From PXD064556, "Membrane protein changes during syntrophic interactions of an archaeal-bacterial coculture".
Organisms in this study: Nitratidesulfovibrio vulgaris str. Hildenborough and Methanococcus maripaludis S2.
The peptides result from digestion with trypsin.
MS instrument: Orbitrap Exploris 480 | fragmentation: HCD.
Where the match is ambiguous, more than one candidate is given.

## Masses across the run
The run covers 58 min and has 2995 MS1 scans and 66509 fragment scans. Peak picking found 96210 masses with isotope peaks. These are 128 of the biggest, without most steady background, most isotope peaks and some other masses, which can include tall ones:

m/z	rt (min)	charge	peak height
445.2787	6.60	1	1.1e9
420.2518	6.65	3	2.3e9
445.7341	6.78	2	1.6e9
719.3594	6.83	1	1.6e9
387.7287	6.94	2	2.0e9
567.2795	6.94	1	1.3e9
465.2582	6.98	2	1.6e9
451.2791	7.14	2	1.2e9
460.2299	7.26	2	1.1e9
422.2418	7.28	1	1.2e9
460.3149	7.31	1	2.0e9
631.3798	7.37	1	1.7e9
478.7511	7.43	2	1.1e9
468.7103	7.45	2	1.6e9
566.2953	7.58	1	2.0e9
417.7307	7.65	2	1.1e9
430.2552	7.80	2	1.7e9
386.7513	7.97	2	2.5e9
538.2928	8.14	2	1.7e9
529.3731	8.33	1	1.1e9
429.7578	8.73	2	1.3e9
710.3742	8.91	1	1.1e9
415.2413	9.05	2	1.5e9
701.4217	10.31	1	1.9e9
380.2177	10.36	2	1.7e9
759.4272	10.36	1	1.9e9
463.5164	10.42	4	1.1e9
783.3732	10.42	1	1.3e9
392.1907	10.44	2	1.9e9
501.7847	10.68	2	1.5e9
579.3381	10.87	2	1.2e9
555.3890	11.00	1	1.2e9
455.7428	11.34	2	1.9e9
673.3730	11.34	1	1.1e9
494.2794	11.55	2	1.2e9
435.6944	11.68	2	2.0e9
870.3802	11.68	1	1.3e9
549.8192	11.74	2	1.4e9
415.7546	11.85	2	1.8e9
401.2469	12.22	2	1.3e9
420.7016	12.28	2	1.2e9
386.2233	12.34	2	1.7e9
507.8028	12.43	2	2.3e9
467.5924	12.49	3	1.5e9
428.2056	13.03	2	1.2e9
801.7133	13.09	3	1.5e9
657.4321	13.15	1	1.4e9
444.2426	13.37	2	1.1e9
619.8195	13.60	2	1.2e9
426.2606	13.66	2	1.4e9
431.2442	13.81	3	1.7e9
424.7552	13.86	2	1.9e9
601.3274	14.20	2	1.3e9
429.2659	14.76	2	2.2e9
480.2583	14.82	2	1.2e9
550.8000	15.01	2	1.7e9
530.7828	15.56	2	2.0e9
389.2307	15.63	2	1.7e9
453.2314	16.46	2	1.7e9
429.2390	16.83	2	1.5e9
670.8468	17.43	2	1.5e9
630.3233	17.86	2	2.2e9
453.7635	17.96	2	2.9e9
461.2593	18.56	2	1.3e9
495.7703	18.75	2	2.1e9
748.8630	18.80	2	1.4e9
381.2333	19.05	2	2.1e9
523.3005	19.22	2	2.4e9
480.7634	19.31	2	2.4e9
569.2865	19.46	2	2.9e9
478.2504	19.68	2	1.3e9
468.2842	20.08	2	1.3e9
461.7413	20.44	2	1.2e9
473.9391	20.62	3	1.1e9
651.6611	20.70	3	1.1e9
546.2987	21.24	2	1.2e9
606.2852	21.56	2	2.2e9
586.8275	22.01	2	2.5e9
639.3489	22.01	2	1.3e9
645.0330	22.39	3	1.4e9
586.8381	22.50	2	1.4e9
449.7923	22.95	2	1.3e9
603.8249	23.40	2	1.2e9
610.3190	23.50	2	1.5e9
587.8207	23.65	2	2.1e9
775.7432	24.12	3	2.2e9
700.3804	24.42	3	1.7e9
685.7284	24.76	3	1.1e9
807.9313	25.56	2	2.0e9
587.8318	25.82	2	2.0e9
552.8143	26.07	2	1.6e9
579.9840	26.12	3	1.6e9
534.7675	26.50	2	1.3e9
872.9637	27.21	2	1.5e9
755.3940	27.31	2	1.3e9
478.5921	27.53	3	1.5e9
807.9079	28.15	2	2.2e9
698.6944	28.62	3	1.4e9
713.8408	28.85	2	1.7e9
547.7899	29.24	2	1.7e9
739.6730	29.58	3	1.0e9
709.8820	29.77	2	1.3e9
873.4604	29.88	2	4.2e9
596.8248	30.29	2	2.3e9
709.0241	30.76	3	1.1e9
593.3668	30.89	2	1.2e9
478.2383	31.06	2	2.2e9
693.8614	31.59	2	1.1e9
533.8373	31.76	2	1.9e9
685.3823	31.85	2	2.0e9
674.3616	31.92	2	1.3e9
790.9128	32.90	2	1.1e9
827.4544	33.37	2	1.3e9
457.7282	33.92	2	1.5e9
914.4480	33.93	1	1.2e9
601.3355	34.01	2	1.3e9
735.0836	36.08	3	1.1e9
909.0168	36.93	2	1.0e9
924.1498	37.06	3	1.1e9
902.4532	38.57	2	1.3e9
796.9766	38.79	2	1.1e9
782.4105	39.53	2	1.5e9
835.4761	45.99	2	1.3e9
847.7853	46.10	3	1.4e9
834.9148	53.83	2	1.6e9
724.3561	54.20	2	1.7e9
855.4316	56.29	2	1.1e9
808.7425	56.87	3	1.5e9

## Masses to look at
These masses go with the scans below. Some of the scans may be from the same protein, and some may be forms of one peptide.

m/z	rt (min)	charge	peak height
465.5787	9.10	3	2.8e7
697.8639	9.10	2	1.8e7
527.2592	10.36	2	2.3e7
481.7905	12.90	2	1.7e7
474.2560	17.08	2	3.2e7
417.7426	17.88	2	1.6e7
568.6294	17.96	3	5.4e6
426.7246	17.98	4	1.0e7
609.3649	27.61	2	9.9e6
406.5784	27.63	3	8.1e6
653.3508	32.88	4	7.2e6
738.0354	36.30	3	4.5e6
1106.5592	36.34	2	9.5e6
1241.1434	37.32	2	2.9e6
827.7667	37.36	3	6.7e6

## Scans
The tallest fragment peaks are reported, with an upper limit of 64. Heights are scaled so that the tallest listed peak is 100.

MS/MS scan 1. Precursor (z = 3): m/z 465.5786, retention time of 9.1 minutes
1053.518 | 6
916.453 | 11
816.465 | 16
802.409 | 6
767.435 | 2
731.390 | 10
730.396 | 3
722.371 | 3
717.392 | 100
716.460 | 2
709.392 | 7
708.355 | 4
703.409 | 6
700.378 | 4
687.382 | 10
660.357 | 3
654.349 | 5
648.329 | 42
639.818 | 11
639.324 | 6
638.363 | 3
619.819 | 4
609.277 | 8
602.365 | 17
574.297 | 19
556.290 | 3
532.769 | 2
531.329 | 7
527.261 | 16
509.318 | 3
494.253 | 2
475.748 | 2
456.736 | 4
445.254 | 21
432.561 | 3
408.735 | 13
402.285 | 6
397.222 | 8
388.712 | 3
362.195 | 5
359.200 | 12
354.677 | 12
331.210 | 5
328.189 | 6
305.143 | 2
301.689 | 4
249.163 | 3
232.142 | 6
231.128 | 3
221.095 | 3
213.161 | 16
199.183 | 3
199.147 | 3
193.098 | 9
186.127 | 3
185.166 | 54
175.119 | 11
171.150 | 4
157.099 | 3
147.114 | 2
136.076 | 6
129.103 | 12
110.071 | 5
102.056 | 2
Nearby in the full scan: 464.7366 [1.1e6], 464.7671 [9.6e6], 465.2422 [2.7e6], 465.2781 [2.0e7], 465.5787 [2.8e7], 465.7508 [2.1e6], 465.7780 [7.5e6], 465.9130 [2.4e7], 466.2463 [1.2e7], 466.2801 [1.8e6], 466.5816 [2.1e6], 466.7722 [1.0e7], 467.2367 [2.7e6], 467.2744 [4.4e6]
Assigned peaks:
  175.119 y1 +R
  232.142 y2 +G
  331.210 y3 +V
  445.254 y4 +N
  574.297 y5 +E
  687.382 y6 +L
  802.409 y7 +D
  916.453 y8 +N
  1053.518 y9 +H
  527.261 y9^2+
  619.819 y11^2+ +GK
  648.329 y12^2+ +G
  157.099 b2 +VG
  354.677 b7^2+
  556.290 y5-18
  639.324 y12-18^2+
  639.818 y12-17^2+
  129.103 a2
  186.127 a3
  102.056 imm(E)
  110.071 imm(H)
Best hit: VGGKHNDLENVGR
Confidence in the match: 99%
Source protein: Alanine--tRNA ligase (alaS, P61700, Nitratidesulfovibrio vulgaris)
Probable co-eluting peptide: LVDAEVKR, charge 2, m/z 465.28; its peaks: b2 213.161, b3 328.189, y3 402.285, y4 531.329, y5 602.365, y6 717.392, y7 816.465

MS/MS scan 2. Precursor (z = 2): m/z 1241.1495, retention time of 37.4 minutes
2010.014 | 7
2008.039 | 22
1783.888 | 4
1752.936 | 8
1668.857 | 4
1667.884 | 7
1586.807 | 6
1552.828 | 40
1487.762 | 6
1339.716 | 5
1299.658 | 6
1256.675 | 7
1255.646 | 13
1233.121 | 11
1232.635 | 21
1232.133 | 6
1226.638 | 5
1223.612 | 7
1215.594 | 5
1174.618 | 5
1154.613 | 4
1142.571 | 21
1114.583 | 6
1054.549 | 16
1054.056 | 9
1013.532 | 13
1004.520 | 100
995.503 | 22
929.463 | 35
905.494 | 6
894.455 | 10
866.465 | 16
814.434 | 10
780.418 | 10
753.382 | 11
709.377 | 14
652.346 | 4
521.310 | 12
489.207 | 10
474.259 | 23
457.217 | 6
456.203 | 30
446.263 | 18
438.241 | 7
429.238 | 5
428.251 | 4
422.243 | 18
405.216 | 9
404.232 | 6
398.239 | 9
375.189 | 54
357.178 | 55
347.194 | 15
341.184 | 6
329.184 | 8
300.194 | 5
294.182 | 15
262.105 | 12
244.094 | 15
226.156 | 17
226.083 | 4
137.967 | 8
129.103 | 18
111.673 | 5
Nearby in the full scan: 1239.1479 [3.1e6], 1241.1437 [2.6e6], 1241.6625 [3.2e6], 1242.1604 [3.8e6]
Assigned peaks:
  294.182 y2 +FK
  422.243 y3 +Q
  521.310 y4 +V
  652.346 y5 +M
  709.377 y6 +G
  780.418 y7 +A
  894.455 y8 +N
  995.503 y9 +T
  1142.571 y10 +F
  1552.828 y14
  2008.039 y18
  1004.520 y18^2+
  1054.056 y19^2+ +V
  262.105 b3 +SSS
  375.189 b4 +L
  474.259 b5 +V
  814.434 b8 +PKD
  929.463 b9 +D
  1226.638 b12 +PSL
  1339.716 b13 +L
  129.103 y1-18
  404.232 y3-18
  405.216 y3-17
  244.094 b3-18
  357.178 b4-18
  347.194 a4
  446.263 a5
  1232.133 precursor-18^2+
  1232.635 precursor-17^2+
  226.156 int PK
  300.194 int SLV
  341.184 int PKD
  1054.549 y19^2+ isotope
Best hit: SSSLVPKDDPSLLFTNAGMVQFK
Confidence in the match: 99%
Source protein: Alanine--tRNA ligase (alaS, P61700, Nitratidesulfovibrio vulgaris)

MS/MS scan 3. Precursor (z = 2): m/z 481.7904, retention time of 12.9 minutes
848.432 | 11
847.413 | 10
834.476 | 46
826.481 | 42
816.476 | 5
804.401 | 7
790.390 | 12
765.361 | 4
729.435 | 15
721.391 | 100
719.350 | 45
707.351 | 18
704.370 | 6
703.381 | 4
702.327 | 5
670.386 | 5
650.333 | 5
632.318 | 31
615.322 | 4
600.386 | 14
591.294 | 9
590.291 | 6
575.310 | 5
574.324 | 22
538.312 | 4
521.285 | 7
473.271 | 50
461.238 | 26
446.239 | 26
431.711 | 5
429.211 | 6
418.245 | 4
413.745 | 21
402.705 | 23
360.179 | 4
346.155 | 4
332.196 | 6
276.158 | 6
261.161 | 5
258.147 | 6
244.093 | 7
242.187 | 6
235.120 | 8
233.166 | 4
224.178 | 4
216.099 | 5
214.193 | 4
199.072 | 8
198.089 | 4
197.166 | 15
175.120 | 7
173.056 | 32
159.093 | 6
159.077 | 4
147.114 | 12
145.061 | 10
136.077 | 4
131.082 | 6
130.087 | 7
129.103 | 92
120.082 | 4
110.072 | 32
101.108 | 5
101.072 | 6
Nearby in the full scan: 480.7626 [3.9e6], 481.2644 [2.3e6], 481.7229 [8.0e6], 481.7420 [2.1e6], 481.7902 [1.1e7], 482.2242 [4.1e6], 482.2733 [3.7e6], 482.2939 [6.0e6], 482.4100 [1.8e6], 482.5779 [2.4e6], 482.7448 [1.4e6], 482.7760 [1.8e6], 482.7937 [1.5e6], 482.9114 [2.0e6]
Assigned peaks:
  147.114 y1 +K
  276.158 y2 +E
  461.238 y4 +GQ
  574.324 y5 +L
  721.391 y6 +F
  834.476 y7 +I
  242.187 b2 +KI
  129.103 y1-18
  130.087 y1-17
  258.147 y2-18
  703.381 y6-18
  704.370 y6-17
  224.178 b2-18
  101.108 a1
  214.193 a2
  473.271 precursor-17^2+
  446.239 int FLGQ
  101.072 imm(Q)
  120.082 imm(F)
Best hit: KIFLGQEK
Confidence in the match: 99%
Source protein: Alanine--tRNA ligase (alaS, P61700, Nitratidesulfovibrio vulgaris)

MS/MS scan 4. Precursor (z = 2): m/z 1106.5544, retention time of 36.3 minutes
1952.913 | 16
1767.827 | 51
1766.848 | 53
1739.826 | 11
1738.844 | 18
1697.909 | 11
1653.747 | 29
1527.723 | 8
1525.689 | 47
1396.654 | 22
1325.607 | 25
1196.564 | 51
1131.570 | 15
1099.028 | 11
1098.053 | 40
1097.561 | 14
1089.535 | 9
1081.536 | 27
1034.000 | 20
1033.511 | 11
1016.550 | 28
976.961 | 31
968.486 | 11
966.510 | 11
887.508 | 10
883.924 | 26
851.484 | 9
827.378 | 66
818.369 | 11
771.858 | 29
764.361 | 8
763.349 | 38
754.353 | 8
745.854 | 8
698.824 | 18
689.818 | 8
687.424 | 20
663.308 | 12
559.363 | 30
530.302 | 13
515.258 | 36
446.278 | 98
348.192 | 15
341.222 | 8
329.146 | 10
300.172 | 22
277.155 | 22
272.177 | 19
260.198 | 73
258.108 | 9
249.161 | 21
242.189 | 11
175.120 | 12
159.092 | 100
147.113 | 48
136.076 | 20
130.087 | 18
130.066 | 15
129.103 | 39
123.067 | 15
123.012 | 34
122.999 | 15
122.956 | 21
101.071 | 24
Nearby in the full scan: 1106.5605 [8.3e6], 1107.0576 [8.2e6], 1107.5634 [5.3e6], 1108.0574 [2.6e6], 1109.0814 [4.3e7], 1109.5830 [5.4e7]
Assigned peaks:
  147.113 y1 +K
  260.198 y2 +L
  446.278 y3 +W
  559.363 y4 +L
  687.424 y5 +Q
  887.508 y7 +AE
  1016.550 y8 +E
  1131.570 y9 +D
  968.486 y16^2+
  277.155 b2 +LY
  348.192 b3 +A
  851.484 b7
  966.510 b8 +D
  1081.536 b9 +D
  1196.564 b10 +D
  1325.607 b11 +E
  663.308 b11^2+
  1396.654 b12 +A
  698.824 b12^2+
  1525.689 b13 +E
  763.349 b13^2+
  1653.747 b14 +Q
  827.378 b14^2+
  1766.848 b15 +L
  883.924 b15^2+
  1952.913 b16 +W
  976.961 b16^2+
  1033.511 b17^2+ +L
  129.103 y1-18
  130.087 y1-17
  242.189 y2-18
  530.302 b5-18
  689.818 b12-18^2+
  818.369 b14-18^2+
  249.161 a2
  1738.844 a15
  1097.561 precursor-18^2+
  1098.053 precursor-17^2+
  258.108 int EQ
  272.177 int LW-28
  300.172 int LW
  329.146 int AEQ
  101.071 imm(Q)
  136.076 imm(Y)
  159.092 imm(W)
Best hit: LYATVFRDDDEAEQLWLK
Confidence in the match: 99%
Source protein: Alanine--tRNA ligase (alaS, P61700, Nitratidesulfovibrio vulgaris)

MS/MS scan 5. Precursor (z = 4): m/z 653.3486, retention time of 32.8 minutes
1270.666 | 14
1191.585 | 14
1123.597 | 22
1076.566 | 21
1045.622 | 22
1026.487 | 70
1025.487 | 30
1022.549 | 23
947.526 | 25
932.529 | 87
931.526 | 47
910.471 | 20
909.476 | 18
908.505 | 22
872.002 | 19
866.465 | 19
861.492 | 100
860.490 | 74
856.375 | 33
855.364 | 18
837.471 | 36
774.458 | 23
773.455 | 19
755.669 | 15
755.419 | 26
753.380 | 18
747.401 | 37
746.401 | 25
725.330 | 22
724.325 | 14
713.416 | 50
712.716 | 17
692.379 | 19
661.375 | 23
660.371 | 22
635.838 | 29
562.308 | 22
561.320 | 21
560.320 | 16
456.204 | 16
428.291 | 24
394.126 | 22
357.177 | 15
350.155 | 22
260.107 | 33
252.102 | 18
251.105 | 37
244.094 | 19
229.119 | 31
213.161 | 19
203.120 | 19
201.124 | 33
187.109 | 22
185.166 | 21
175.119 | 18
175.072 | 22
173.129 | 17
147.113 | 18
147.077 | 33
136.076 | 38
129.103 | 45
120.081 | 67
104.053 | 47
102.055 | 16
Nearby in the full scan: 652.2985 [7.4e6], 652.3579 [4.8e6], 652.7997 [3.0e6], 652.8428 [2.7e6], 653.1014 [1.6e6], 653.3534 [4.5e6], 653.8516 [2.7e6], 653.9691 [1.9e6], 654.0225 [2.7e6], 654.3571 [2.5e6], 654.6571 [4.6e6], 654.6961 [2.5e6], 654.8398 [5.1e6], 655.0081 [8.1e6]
Assigned peaks:
  147.113 y1 +K
  837.471 y7
  908.505 y8 +A
  1022.549 y9 +N
  1123.597 y10 +T
  562.308 y10^2+
  1270.666 y11 +F
  635.838 y11^2+
  692.379 y12^2+ +L
  712.716 y19^3+
  175.072 b2 +SS
  129.103 y1-18
  244.094 b3-18
  357.177 b4-18
  147.077 a2
  260.107 int AGM
  104.053 imm(M)
  120.081 imm(F)
Best hit: SSSLVPKDDPSLLFTNAGMVQFKK with an M+1 precursor
Confidence in the match: 90%
Source protein: Alanine--tRNA ligase (alaS, P61700, Nitratidesulfovibrio vulgaris)

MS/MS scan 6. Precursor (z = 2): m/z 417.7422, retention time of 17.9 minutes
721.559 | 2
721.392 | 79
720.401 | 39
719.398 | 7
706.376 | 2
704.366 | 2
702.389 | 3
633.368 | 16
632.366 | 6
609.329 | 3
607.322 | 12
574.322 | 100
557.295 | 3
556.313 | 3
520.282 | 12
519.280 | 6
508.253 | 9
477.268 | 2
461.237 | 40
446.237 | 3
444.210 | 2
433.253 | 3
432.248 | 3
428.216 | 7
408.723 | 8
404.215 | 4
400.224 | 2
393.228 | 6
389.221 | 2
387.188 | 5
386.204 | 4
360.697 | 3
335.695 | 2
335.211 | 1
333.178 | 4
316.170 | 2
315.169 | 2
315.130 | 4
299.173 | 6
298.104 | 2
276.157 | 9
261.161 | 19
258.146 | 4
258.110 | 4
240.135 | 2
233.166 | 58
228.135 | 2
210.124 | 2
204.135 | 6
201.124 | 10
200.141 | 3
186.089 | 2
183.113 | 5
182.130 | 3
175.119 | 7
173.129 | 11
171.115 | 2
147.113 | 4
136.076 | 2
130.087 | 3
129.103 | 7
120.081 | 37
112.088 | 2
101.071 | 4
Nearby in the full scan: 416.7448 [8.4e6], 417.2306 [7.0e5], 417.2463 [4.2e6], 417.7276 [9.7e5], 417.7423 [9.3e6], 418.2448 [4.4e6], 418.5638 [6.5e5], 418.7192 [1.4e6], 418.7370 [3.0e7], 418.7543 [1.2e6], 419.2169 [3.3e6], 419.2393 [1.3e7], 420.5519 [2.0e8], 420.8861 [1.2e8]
Compared with scan 3, this peptide measures about 128.10 Da lighter. Shared peaks include that scan's y1, y2, y4, y5 and y6.
Assigned peaks:
  147.113 y1 +K
  276.157 y2 +E
  404.215 y3 +Q
  461.237 y4 +G
  574.322 y5 +L
  721.392 y6 +F
  261.161 b2 +IF
  129.103 y1-18
  130.087 y1-17
  258.146 y2-18
  386.204 y3-18
  387.188 y3-17
  444.210 y4-17
  556.313 y5-18
  557.295 y5-17
  704.366 y6-17
  233.166 a2
  171.115 int LG
  186.089 int GQ
  258.110 int QE
  299.173 int LGQ
  315.130 int GQE
  428.216 int LGQE
  101.071 imm(Q)
  120.081 imm(F)
Best hit: IFLGQEK
Confidence in the match: 99%
Source protein: Alanine--tRNA ligase (alaS, P61700, Nitratidesulfovibrio vulgaris)
Probable co-eluting peptide: ISLSVEGK, charge 2, m/z 416.74; its peaks: b2 201.124, y2 204.135, y3 333.178, y4 432.248, y5 519.280, y6 632.366, y7 719.398

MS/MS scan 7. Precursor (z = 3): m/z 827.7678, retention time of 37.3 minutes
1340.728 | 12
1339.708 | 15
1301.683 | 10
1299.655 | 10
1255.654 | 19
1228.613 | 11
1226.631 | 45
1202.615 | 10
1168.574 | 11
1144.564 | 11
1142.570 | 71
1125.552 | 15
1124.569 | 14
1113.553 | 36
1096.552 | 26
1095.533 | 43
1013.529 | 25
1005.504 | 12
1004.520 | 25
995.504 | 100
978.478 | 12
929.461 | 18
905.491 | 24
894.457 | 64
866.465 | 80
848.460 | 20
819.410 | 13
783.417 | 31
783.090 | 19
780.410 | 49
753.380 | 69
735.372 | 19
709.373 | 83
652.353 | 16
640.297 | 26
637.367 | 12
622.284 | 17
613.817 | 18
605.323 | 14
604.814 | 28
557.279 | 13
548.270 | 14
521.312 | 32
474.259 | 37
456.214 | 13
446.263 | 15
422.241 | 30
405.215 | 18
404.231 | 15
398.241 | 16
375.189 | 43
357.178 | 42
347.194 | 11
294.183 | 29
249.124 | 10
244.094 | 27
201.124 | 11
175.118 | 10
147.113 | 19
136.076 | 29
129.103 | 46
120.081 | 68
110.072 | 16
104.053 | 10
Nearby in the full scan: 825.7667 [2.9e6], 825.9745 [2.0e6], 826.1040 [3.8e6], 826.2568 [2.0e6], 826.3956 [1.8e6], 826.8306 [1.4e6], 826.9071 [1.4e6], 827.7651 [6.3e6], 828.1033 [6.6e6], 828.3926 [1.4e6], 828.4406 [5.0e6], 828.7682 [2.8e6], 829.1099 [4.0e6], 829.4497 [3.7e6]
Same neutral mass as scan 2, in a different charge state and at about the same time. Shared peaks include scan 2's y4, y5, y6, y7, y8, y9, y10 and y18^2+.
Assigned peaks:
  147.113 y1 +K
  294.183 y2 +F
  422.241 y3 +Q
  521.312 y4 +V
  652.353 y5 +M
  709.373 y6 +G
  780.410 y7 +A
  894.457 y8 +N
  995.504 y9 +T
  1142.570 y10 +F
  1255.654 y11 +L
  1004.520 y18^2+
  375.189 b4
  474.259 b5 +V
  929.461 b9
  1113.553 b11 +PS
  557.279 b11^2+
  1226.631 b12 +L
  613.817 b12^2+
  1339.708 b13 +L
  129.103 y1-18
  404.231 y3-18
  405.215 y3-17
  978.478 y9-17
  1124.569 y10-18
  1125.552 y10-17
  244.094 b3-18
  357.178 b4-18
  1095.533 b11-18
  548.270 b11-18^2+
  604.814 b12-18^2+
  347.194 a4
  446.263 a5
  201.124 int SL
  249.124 int FT
  456.214 int PKDD
  640.297 int PKDDPS
  104.053 imm(M)
  120.081 imm(F)
Best hit: SSSLVPKDDPSLLFTNAGMVQFK
Confidence in the match: 99%
Source protein: Alanine--tRNA ligase (alaS, P61700, Nitratidesulfovibrio vulgaris)

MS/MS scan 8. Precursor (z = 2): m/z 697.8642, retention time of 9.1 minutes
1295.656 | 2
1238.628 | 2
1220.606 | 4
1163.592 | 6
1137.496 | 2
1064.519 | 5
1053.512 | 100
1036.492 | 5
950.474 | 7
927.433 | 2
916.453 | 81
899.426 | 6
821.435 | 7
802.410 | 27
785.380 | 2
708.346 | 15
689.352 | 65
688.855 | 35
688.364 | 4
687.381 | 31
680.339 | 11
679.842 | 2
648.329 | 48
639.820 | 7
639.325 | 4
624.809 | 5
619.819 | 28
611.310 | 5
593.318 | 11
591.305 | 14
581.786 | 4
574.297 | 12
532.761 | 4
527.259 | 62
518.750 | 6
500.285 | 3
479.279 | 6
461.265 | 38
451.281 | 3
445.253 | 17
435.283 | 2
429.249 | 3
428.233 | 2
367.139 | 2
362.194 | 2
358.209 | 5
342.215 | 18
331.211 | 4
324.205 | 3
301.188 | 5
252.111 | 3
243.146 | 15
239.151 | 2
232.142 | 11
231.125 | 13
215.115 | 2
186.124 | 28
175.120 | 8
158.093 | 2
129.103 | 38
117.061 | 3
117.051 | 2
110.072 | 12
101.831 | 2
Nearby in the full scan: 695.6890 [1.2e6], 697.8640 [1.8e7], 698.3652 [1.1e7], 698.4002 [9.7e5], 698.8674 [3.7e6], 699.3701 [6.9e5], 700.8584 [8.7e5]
The same neutral mass as scan 1, in a different charge state and at about the same time. Recurring here: that scan's y5, y6, y7, y8, y9, y9^2+, y11^2+ and y12^2+.
Assigned peaks:
  175.120 y1 +R
  232.142 y2 +G
  331.211 y3 +V
  445.253 y4 +N
  574.297 y5 +E
  687.381 y6 +L
  802.410 y7 +D
  916.453 y8 +N
  1053.512 y9 +H
  527.259 y9^2+
  591.305 y10^2+ +K
  1238.628 y11 +G
  619.819 y11^2+
  1295.656 y12 +G
  648.329 y12^2+
  342.215 b4
  479.279 b5 +H
  593.318 b6 +N
  708.346 b7 +D
  821.435 b8 +L
  950.474 b9 +E
  1064.519 b10 +N
  532.761 b10^2+
  1163.592 b11 +V
  1220.606 b12 +G
  158.093 y1-17
  215.115 y2-17
  785.380 y7-17
  899.426 y8-17
  1036.492 y9-17
  518.750 y9-17^2+
  611.310 y11-17^2+
  639.325 y12-18^2+
  639.820 y12-17^2+
  324.205 b4-18
  461.265 b5-18
  129.103 a2
  186.124 a3
  451.281 a5
  688.855 precursor-18^2+
  689.352 precursor-17^2+
  243.146 int GGK
  252.111 int HN
  367.139 int HND
  110.072 imm(H)
Best hit: VGGKHNDLENVGR
Confidence in the match: 99%
Source protein: Alanine--tRNA ligase (alaS, P61700, Nitratidesulfovibrio vulgaris)

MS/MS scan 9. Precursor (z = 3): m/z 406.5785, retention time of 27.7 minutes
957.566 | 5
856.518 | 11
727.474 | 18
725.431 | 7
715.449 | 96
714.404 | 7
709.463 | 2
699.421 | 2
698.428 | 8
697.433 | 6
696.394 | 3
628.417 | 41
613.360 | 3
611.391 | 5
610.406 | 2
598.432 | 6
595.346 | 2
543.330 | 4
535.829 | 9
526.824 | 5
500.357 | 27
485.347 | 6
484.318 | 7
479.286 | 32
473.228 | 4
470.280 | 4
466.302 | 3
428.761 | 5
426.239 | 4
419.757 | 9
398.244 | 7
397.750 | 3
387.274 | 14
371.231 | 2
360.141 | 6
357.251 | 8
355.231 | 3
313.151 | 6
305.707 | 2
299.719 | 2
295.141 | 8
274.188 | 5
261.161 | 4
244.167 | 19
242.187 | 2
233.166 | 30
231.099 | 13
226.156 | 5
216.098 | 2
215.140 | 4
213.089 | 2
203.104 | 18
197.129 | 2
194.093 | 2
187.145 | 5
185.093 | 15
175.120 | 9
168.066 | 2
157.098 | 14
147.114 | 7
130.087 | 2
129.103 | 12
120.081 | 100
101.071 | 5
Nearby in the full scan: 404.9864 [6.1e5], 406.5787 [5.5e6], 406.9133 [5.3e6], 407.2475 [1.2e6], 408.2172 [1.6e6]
Assigned peaks:
  147.114 y1 +K
  244.167 y2 +P
  357.251 y3 +L
  485.347 y4 +K
  598.432 y5 +L
  299.719 y5^2+
  727.474 y6 +E
  856.518 y7 +E
  428.761 y7^2+
  957.566 y8 +T
  479.286 y8^2+
  535.829 y9^2+ +L
  261.161 b2 +FL
  129.103 y1-18
  130.087 y1-17
  226.156 y2-18
  709.463 y6-18
  355.231 y6-18^2+
  419.757 y7-18^2+
  470.280 y8-18^2+
  526.824 y9-18^2+
  233.166 a2
  187.145 int LT-28
  197.129 int LT-18
  203.104 int TE-28
  213.089 int TE-18
  215.140 int LT
  231.099 int TE
  242.187 int LK
  360.141 int TEE
  371.231 int ELK
  473.228 int LTEE
  484.318 int ELKL
  120.081 imm(F)
Best hit: FLTEELKLPK
Confidence in the match: 99%
Source protein: Alanine--tRNA ligase (alaS, P61700, Nitratidesulfovibrio vulgaris)

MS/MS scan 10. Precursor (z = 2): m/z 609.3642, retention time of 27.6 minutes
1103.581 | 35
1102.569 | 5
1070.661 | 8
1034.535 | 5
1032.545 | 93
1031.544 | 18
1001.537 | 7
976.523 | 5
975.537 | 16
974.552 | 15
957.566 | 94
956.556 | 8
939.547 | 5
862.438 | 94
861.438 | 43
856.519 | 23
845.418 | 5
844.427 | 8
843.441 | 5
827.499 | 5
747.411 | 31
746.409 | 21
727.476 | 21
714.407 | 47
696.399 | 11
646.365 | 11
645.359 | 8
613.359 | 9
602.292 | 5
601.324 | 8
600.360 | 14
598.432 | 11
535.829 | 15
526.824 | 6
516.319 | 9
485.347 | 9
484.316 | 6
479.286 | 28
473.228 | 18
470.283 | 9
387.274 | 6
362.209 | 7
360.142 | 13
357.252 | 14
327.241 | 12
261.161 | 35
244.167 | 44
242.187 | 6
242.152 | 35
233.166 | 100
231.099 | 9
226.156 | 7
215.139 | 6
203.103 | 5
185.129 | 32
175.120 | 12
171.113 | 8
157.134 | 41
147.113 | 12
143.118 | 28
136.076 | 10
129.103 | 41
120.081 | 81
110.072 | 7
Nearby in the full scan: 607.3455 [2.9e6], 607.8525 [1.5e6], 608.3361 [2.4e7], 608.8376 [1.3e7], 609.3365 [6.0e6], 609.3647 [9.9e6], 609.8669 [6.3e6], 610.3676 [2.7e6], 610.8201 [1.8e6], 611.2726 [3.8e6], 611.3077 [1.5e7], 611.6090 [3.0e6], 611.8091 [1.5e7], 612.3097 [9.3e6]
The same neutral mass as scan 9, in a different charge state and at about the same time. Shared peaks include that scan's y3, y4, y5, y6, y7, y8, y8^2+ and y9^2+.
Assigned peaks:
  147.113 y1 +K
  244.167 y2 +P
  357.252 y3 +L
  485.347 y4 +K
  598.432 y5 +L
  727.476 y6 +E
  856.519 y7 +E
  957.566 y8 +T
  479.286 y8^2+
  535.829 y9^2+ +L
  261.161 b2 +FL
  362.209 b3 +T
  974.552 b8
  129.103 y1-18
  226.156 y2-18
  939.547 y8-18
  470.283 y8-18^2+
  526.824 y9-18^2+
  956.556 b8-18
  233.166 a2
  600.360 precursor-18^2+
  203.103 int TE-28
  215.139 int LT
  231.099 int TE
  242.187 int LK
  360.142 int TEE
  473.228 int LTEE
  484.316 int ELKL
  120.081 imm(F)
Best hit: FLTEELKLPK
Confidence in the match: 99%
Source protein: Alanine--tRNA ligase (alaS, P61700, Nitratidesulfovibrio vulgaris)
Probable co-eluting peptide: LAGIDTEEVLR, charge 2, m/z 608.34; its peaks: y1 175.120, b2 185.129, b3 242.152, y3 387.274, y4 516.319, y5 645.359, y6 746.409, y7 861.438, y9 1031.544

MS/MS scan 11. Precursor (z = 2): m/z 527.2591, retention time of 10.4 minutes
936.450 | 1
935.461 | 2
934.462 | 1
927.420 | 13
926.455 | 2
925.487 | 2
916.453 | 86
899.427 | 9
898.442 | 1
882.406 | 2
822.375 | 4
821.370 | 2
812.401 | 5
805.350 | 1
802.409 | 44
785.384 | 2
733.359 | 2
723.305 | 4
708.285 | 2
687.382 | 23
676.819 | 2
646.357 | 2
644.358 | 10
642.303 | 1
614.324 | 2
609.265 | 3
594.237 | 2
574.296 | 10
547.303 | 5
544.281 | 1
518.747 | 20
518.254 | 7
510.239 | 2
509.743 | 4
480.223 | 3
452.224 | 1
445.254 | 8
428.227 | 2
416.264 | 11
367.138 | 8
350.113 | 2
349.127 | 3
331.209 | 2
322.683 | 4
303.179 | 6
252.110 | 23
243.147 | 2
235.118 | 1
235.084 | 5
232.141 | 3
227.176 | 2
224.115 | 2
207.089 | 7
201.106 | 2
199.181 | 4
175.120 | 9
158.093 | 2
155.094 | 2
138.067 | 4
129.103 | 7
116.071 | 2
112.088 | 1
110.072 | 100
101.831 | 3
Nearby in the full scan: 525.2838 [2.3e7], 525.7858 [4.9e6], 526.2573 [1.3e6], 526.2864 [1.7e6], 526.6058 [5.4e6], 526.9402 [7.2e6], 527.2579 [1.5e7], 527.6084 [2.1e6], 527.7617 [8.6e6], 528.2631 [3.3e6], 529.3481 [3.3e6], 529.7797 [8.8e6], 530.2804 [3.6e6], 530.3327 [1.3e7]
Relative to scan 8, the neutral mass is about 341.21 Da lighter. Shared peaks include scan 8's y1, y2, y3, y4, y5, y6, y7 and y8. Moved by the same mass: that scan's b6 to 252.110 (b2 here), b7 to 367.138 (b3 here), b8 to 480.223 (b4 here), b9 to 609.265 (b5 here), b10 to 723.305 (b6 here).
Assigned peaks:
  175.120 y1 +R
  232.141 y2 +G
  331.209 y3 +V
  445.254 y4 +N
  574.296 y5 +E
  687.382 y6 +L
  802.409 y7 +D
  916.453 y8 +N
  252.110 b2 +HN
  367.138 b3 +D
  480.223 b4 +L
  609.265 b5 +E
  723.305 b6 +N
  822.375 b7 +V
  158.093 y1-17
  428.227 y4-17
  785.384 y7-17
  898.442 y8-18
  899.427 y8-17
  235.084 b2-17
  349.127 b3-18
  350.113 b3-17
  805.350 b7-17
  224.115 a2
  452.224 a4
  518.254 precursor-18^2+
  518.747 precursor-17^2+
  110.072 imm(H)
  112.088 imm(R-17)
Best hit: HNDLENVGR
Confidence in the match: 99%
Source protein: Alanine--tRNA ligase (alaS, P61700, Nitratidesulfovibrio vulgaris)

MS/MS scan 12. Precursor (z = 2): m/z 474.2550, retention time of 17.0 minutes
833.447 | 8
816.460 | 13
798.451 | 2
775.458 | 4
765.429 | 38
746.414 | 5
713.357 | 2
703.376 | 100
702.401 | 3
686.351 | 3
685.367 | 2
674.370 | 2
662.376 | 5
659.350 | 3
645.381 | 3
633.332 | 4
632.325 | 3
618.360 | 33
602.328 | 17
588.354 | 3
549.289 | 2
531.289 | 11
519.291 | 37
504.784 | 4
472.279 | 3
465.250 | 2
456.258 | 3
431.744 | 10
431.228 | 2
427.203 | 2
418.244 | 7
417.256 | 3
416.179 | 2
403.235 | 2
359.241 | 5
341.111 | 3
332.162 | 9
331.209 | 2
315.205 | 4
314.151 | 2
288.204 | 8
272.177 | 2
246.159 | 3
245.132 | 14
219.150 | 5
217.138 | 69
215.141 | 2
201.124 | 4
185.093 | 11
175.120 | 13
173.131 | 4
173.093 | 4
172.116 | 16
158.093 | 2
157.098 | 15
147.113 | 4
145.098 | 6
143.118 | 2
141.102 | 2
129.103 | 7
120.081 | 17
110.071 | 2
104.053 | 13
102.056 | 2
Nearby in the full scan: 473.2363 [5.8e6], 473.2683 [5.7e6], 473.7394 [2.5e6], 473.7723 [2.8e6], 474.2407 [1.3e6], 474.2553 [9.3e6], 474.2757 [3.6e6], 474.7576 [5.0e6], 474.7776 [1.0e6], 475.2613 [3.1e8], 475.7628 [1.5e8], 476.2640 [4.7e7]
Assigned peaks:
  175.120 y1 +R
  288.204 y2 +I
  531.289 y4 +NE
  602.328 y5 +A
  703.376 y6 +T
  816.460 y7 +I
  245.132 b2 +MI
  158.093 y1-17
  685.367 y6-18
  686.351 y6-17
  798.451 y7-18
  217.138 a2
  465.250 precursor-18^2+
  145.098 int TA-28
  173.093 int TA
  215.141 int IT
  416.179 int TANE
  102.056 imm(E)
  104.053 imm(M)
Best hit: MITANEIR
Confidence in the match: 99%
Source protein: Alanine--tRNA ligase (alaS, P61700, Nitratidesulfovibrio vulgaris)

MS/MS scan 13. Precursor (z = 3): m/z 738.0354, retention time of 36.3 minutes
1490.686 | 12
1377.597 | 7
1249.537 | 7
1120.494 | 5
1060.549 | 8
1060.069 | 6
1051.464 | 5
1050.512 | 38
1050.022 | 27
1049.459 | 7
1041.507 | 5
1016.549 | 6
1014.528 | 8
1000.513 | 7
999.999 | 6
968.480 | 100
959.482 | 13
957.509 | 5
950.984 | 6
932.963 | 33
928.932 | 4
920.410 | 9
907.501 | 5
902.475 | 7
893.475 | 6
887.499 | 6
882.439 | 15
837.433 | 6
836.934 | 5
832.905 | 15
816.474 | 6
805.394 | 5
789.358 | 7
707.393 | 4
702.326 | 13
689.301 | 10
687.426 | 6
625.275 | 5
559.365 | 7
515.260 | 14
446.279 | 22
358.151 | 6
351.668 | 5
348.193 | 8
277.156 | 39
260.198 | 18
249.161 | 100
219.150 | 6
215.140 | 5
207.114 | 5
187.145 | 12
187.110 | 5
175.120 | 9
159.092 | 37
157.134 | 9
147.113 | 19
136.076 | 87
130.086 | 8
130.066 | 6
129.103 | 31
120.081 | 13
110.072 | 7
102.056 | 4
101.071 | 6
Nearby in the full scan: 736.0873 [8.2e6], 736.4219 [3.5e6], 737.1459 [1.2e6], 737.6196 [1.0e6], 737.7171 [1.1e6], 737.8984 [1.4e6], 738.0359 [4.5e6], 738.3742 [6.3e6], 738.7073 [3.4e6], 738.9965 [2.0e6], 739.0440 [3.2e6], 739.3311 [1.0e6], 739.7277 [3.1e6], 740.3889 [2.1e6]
Same neutral mass as scan 4, in a different charge state and at about the same time. Recurring here: that scan's y1, y2, y3, y4, y5, y7, y8 and y16^2+.
Assigned peaks:
  147.113 y1 +K
  260.198 y2 +L
  446.279 y3 +W
  559.365 y4 +L
  687.426 y5 +Q
  816.474 y6 +E
  887.499 y7 +A
  1016.549 y8 +E
  832.905 y13^2+
  882.439 y14^2+ +V
  932.963 y15^2+ +T
  968.480 y16^2+ +A
  1050.022 y17^2+ +Y
  277.156 b2 +LY
  348.193 b3 +A
  129.103 y1-18
  130.086 y1-17
  959.482 y16-18^2+
  1041.507 y17-17^2+
  249.161 a2
  101.071 imm(Q)
  102.056 imm(E)
  120.081 imm(F)
  136.076 imm(Y)
  159.092 imm(W)
Best hit: LYATVFRDDDEAEQLWLK
Confidence in the match: 90%
Source protein: Alanine--tRNA ligase (alaS, P61700, Nitratidesulfovibrio vulgaris)

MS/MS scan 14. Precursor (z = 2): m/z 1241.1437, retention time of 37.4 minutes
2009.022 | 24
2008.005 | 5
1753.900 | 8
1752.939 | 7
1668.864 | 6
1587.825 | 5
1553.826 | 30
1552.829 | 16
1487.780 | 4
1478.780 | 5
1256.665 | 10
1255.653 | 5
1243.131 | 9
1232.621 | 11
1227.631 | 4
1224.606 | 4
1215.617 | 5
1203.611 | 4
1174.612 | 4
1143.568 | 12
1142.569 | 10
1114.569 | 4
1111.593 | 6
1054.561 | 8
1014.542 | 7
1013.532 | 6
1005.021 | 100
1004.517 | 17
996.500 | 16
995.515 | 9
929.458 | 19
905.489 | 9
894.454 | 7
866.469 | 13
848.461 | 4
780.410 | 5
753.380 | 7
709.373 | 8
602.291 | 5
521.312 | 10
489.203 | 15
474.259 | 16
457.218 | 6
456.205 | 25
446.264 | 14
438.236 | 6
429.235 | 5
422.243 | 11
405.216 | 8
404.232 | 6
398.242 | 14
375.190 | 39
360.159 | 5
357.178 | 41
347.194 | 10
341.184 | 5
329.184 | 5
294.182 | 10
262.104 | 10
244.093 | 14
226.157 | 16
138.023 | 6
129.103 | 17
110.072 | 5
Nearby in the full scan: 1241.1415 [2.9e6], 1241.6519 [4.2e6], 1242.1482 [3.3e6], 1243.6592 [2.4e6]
Same neutral mass as scan 7, at another charge and at about the same time. Recurring here: scan 7's y3, y4, y6, y7, y8, y10, y11 and y18^2+.
Assigned peaks:
  294.182 y2 +FK
  422.243 y3 +Q
  521.312 y4 +V
  709.373 y6 +GM
  780.410 y7 +A
  894.454 y8 +N
  1142.569 y10 +FT
  1255.653 y11 +L
  1552.829 y14 +PSL
  2008.005 y18
  1004.517 y18^2+
  262.104 b3 +SSS
  375.190 b4 +L
  474.259 b5 +V
  929.458 b9
  1587.825 b15
  129.103 y1-18
  404.232 y3-18
  405.216 y3-17
  244.093 b3-18
  357.178 b4-18
  347.194 a4
  446.264 a5
  1232.621 precursor-17^2+
  341.184 int PKD
  1143.568 y10 isotope
Best hit: SSSLVPKDDPSLLFTNAGMVQFK
Confidence in the match: 99%
Source protein: Alanine--tRNA ligase (alaS, P61700, Nitratidesulfovibrio vulgaris)

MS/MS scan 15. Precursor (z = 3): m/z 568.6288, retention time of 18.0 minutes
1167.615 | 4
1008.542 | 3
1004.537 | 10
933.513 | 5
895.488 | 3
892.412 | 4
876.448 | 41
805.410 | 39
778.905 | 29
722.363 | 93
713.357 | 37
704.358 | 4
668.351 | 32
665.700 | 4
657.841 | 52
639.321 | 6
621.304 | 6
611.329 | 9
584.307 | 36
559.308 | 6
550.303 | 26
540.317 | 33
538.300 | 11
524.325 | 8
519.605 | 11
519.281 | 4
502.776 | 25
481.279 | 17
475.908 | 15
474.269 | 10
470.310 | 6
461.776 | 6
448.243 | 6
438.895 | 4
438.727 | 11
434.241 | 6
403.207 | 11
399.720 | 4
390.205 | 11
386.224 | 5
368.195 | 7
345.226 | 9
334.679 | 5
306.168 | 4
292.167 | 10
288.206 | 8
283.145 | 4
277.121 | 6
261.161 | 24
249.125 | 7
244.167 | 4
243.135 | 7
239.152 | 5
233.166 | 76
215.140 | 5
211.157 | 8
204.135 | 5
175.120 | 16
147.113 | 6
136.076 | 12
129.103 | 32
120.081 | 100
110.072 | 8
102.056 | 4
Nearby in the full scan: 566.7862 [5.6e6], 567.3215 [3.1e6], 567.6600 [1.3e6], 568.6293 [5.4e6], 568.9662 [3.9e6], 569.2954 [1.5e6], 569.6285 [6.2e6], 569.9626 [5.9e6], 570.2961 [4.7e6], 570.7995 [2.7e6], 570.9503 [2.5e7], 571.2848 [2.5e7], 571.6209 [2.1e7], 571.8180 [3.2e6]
Assigned peaks:
  175.120 y1 +R
  345.226 y3 +AV
  474.269 y4 +E
  611.329 y5 +H
  306.168 y5^2+
  668.351 y6 +G
  334.679 y6^2+
  805.410 y7 +H
  403.207 y7^2+
  876.448 y8 +A
  438.727 y8^2+
  1004.537 y9 +K
  502.776 y9^2+
  1167.615 y10 +Y
  584.307 y10^2+
  657.841 y11^2+ +F
  438.895 y11^3+
  722.363 y12^2+ +E
  778.905 y13^2+ +L
  519.605 y13^3+
  261.161 b2 +FL
  390.205 b3 +E
  713.357 y12-18^2+
  233.166 a2
  215.140 int LE-28
  243.135 int LE
  249.125 int EF-28
  277.121 int EF
  292.167 int YK
  102.056 imm(E)
  110.072 imm(H)
  120.081 imm(F)
  136.076 imm(Y)
Best hit: FLEFYKAHGHEAVR
Confidence in the match: 99%
Source protein: Alanine--tRNA ligase (alaS, P61700, Nitratidesulfovibrio vulgaris)

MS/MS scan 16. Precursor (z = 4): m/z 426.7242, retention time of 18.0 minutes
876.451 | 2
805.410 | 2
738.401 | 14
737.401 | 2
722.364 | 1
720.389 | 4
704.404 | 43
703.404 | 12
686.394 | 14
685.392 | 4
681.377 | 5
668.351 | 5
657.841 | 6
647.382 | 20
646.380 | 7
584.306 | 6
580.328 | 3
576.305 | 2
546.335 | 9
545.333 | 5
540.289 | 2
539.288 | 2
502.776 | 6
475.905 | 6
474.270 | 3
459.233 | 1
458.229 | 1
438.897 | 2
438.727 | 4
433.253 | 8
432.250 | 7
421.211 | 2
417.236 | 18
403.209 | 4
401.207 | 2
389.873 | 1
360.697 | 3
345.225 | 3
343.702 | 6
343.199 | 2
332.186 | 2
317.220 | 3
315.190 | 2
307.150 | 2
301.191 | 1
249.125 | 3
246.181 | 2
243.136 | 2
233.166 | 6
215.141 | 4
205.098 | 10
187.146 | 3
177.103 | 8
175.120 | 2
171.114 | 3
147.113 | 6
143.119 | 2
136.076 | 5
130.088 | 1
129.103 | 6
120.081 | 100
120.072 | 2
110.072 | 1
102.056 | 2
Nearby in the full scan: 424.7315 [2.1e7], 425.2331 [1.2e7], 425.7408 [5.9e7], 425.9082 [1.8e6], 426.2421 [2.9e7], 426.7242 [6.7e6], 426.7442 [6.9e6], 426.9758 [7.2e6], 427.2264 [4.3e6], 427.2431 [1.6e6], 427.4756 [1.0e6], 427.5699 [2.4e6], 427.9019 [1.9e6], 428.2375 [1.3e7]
Same neutral mass as scan 15, at another charge and at about the same time. Shared peaks include scan 15's y7^2+, y8, y8^2+, y9^2+, y10^2+, y11^2+, y11^3+ and y12^2+.
Assigned peaks:
  175.120 y1 +R
  345.225 y3 +AV
  474.270 y4 +E
  668.351 y6 +GH
  805.410 y7 +H
  403.209 y7^2+
  876.451 y8 +A
  438.727 y8^2+
  502.776 y9^2+ +K
  584.306 y10^2+ +Y
  389.873 y10^3+
  657.841 y11^2+ +F
  438.897 y11^3+
  722.364 y12^2+ +E
  233.166 a2
  102.056 imm(E)
  110.072 imm(H)
  120.081 imm(F)
  136.076 imm(Y)
Best hit: FLEFYKAHGHEAVR
Confidence in the match: 99%
Source protein: Alanine--tRNA ligase (alaS, P61700, Nitratidesulfovibrio vulgaris)
Probable co-eluting peptide: FGTIDAVK, charge 2, m/z 425.74; its peaks: y1 147.113, b2 205.098, y2 246.181, y3 317.220, y4 432.250, y5 545.333, y6 646.380, y7 703.404

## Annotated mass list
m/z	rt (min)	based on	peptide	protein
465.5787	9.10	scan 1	VGGKHNDLENVGR	alaS
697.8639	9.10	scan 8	VGGKHNDLENVGR	alaS
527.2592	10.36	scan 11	HNDLENVGR	alaS
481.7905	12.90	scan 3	KIFLGQEK	alaS
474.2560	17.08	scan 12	MITANEIR	alaS
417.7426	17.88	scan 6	IFLGQEK	alaS
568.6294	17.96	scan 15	FLEFYKAHGHEAVR	alaS
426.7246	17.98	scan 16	FLEFYKAHGHEAVR	alaS
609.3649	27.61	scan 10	FLTEELKLPK	alaS
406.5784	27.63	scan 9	FLTEELKLPK	alaS
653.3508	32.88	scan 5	SSSLVPKDDPSLLFTNAGMVQFKK with an M+1 precursor	alaS
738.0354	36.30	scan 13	LYATVFRDDDEAEQLWLK	alaS
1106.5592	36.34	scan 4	LYATVFRDDDEAEQLWLK	alaS
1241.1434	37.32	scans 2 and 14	SSSLVPKDDPSLLFTNAGMVQFK	alaS
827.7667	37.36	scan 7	SSSLVPKDDPSLLFTNAGMVQFK	alaS

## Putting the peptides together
- Scans 1, 2, 3, 4, 5, 6, 7, 8, 9, 10, 11, 12, 13, 14, 15 and 16: 10 peptides of Alanine--tRNA ligase (alaS, P61700, Nitratidesulfovibrio vulgaris). These scans cover residues 1-8, 11-55, 70-82, 113-122 and 125-142 of its 879 residues.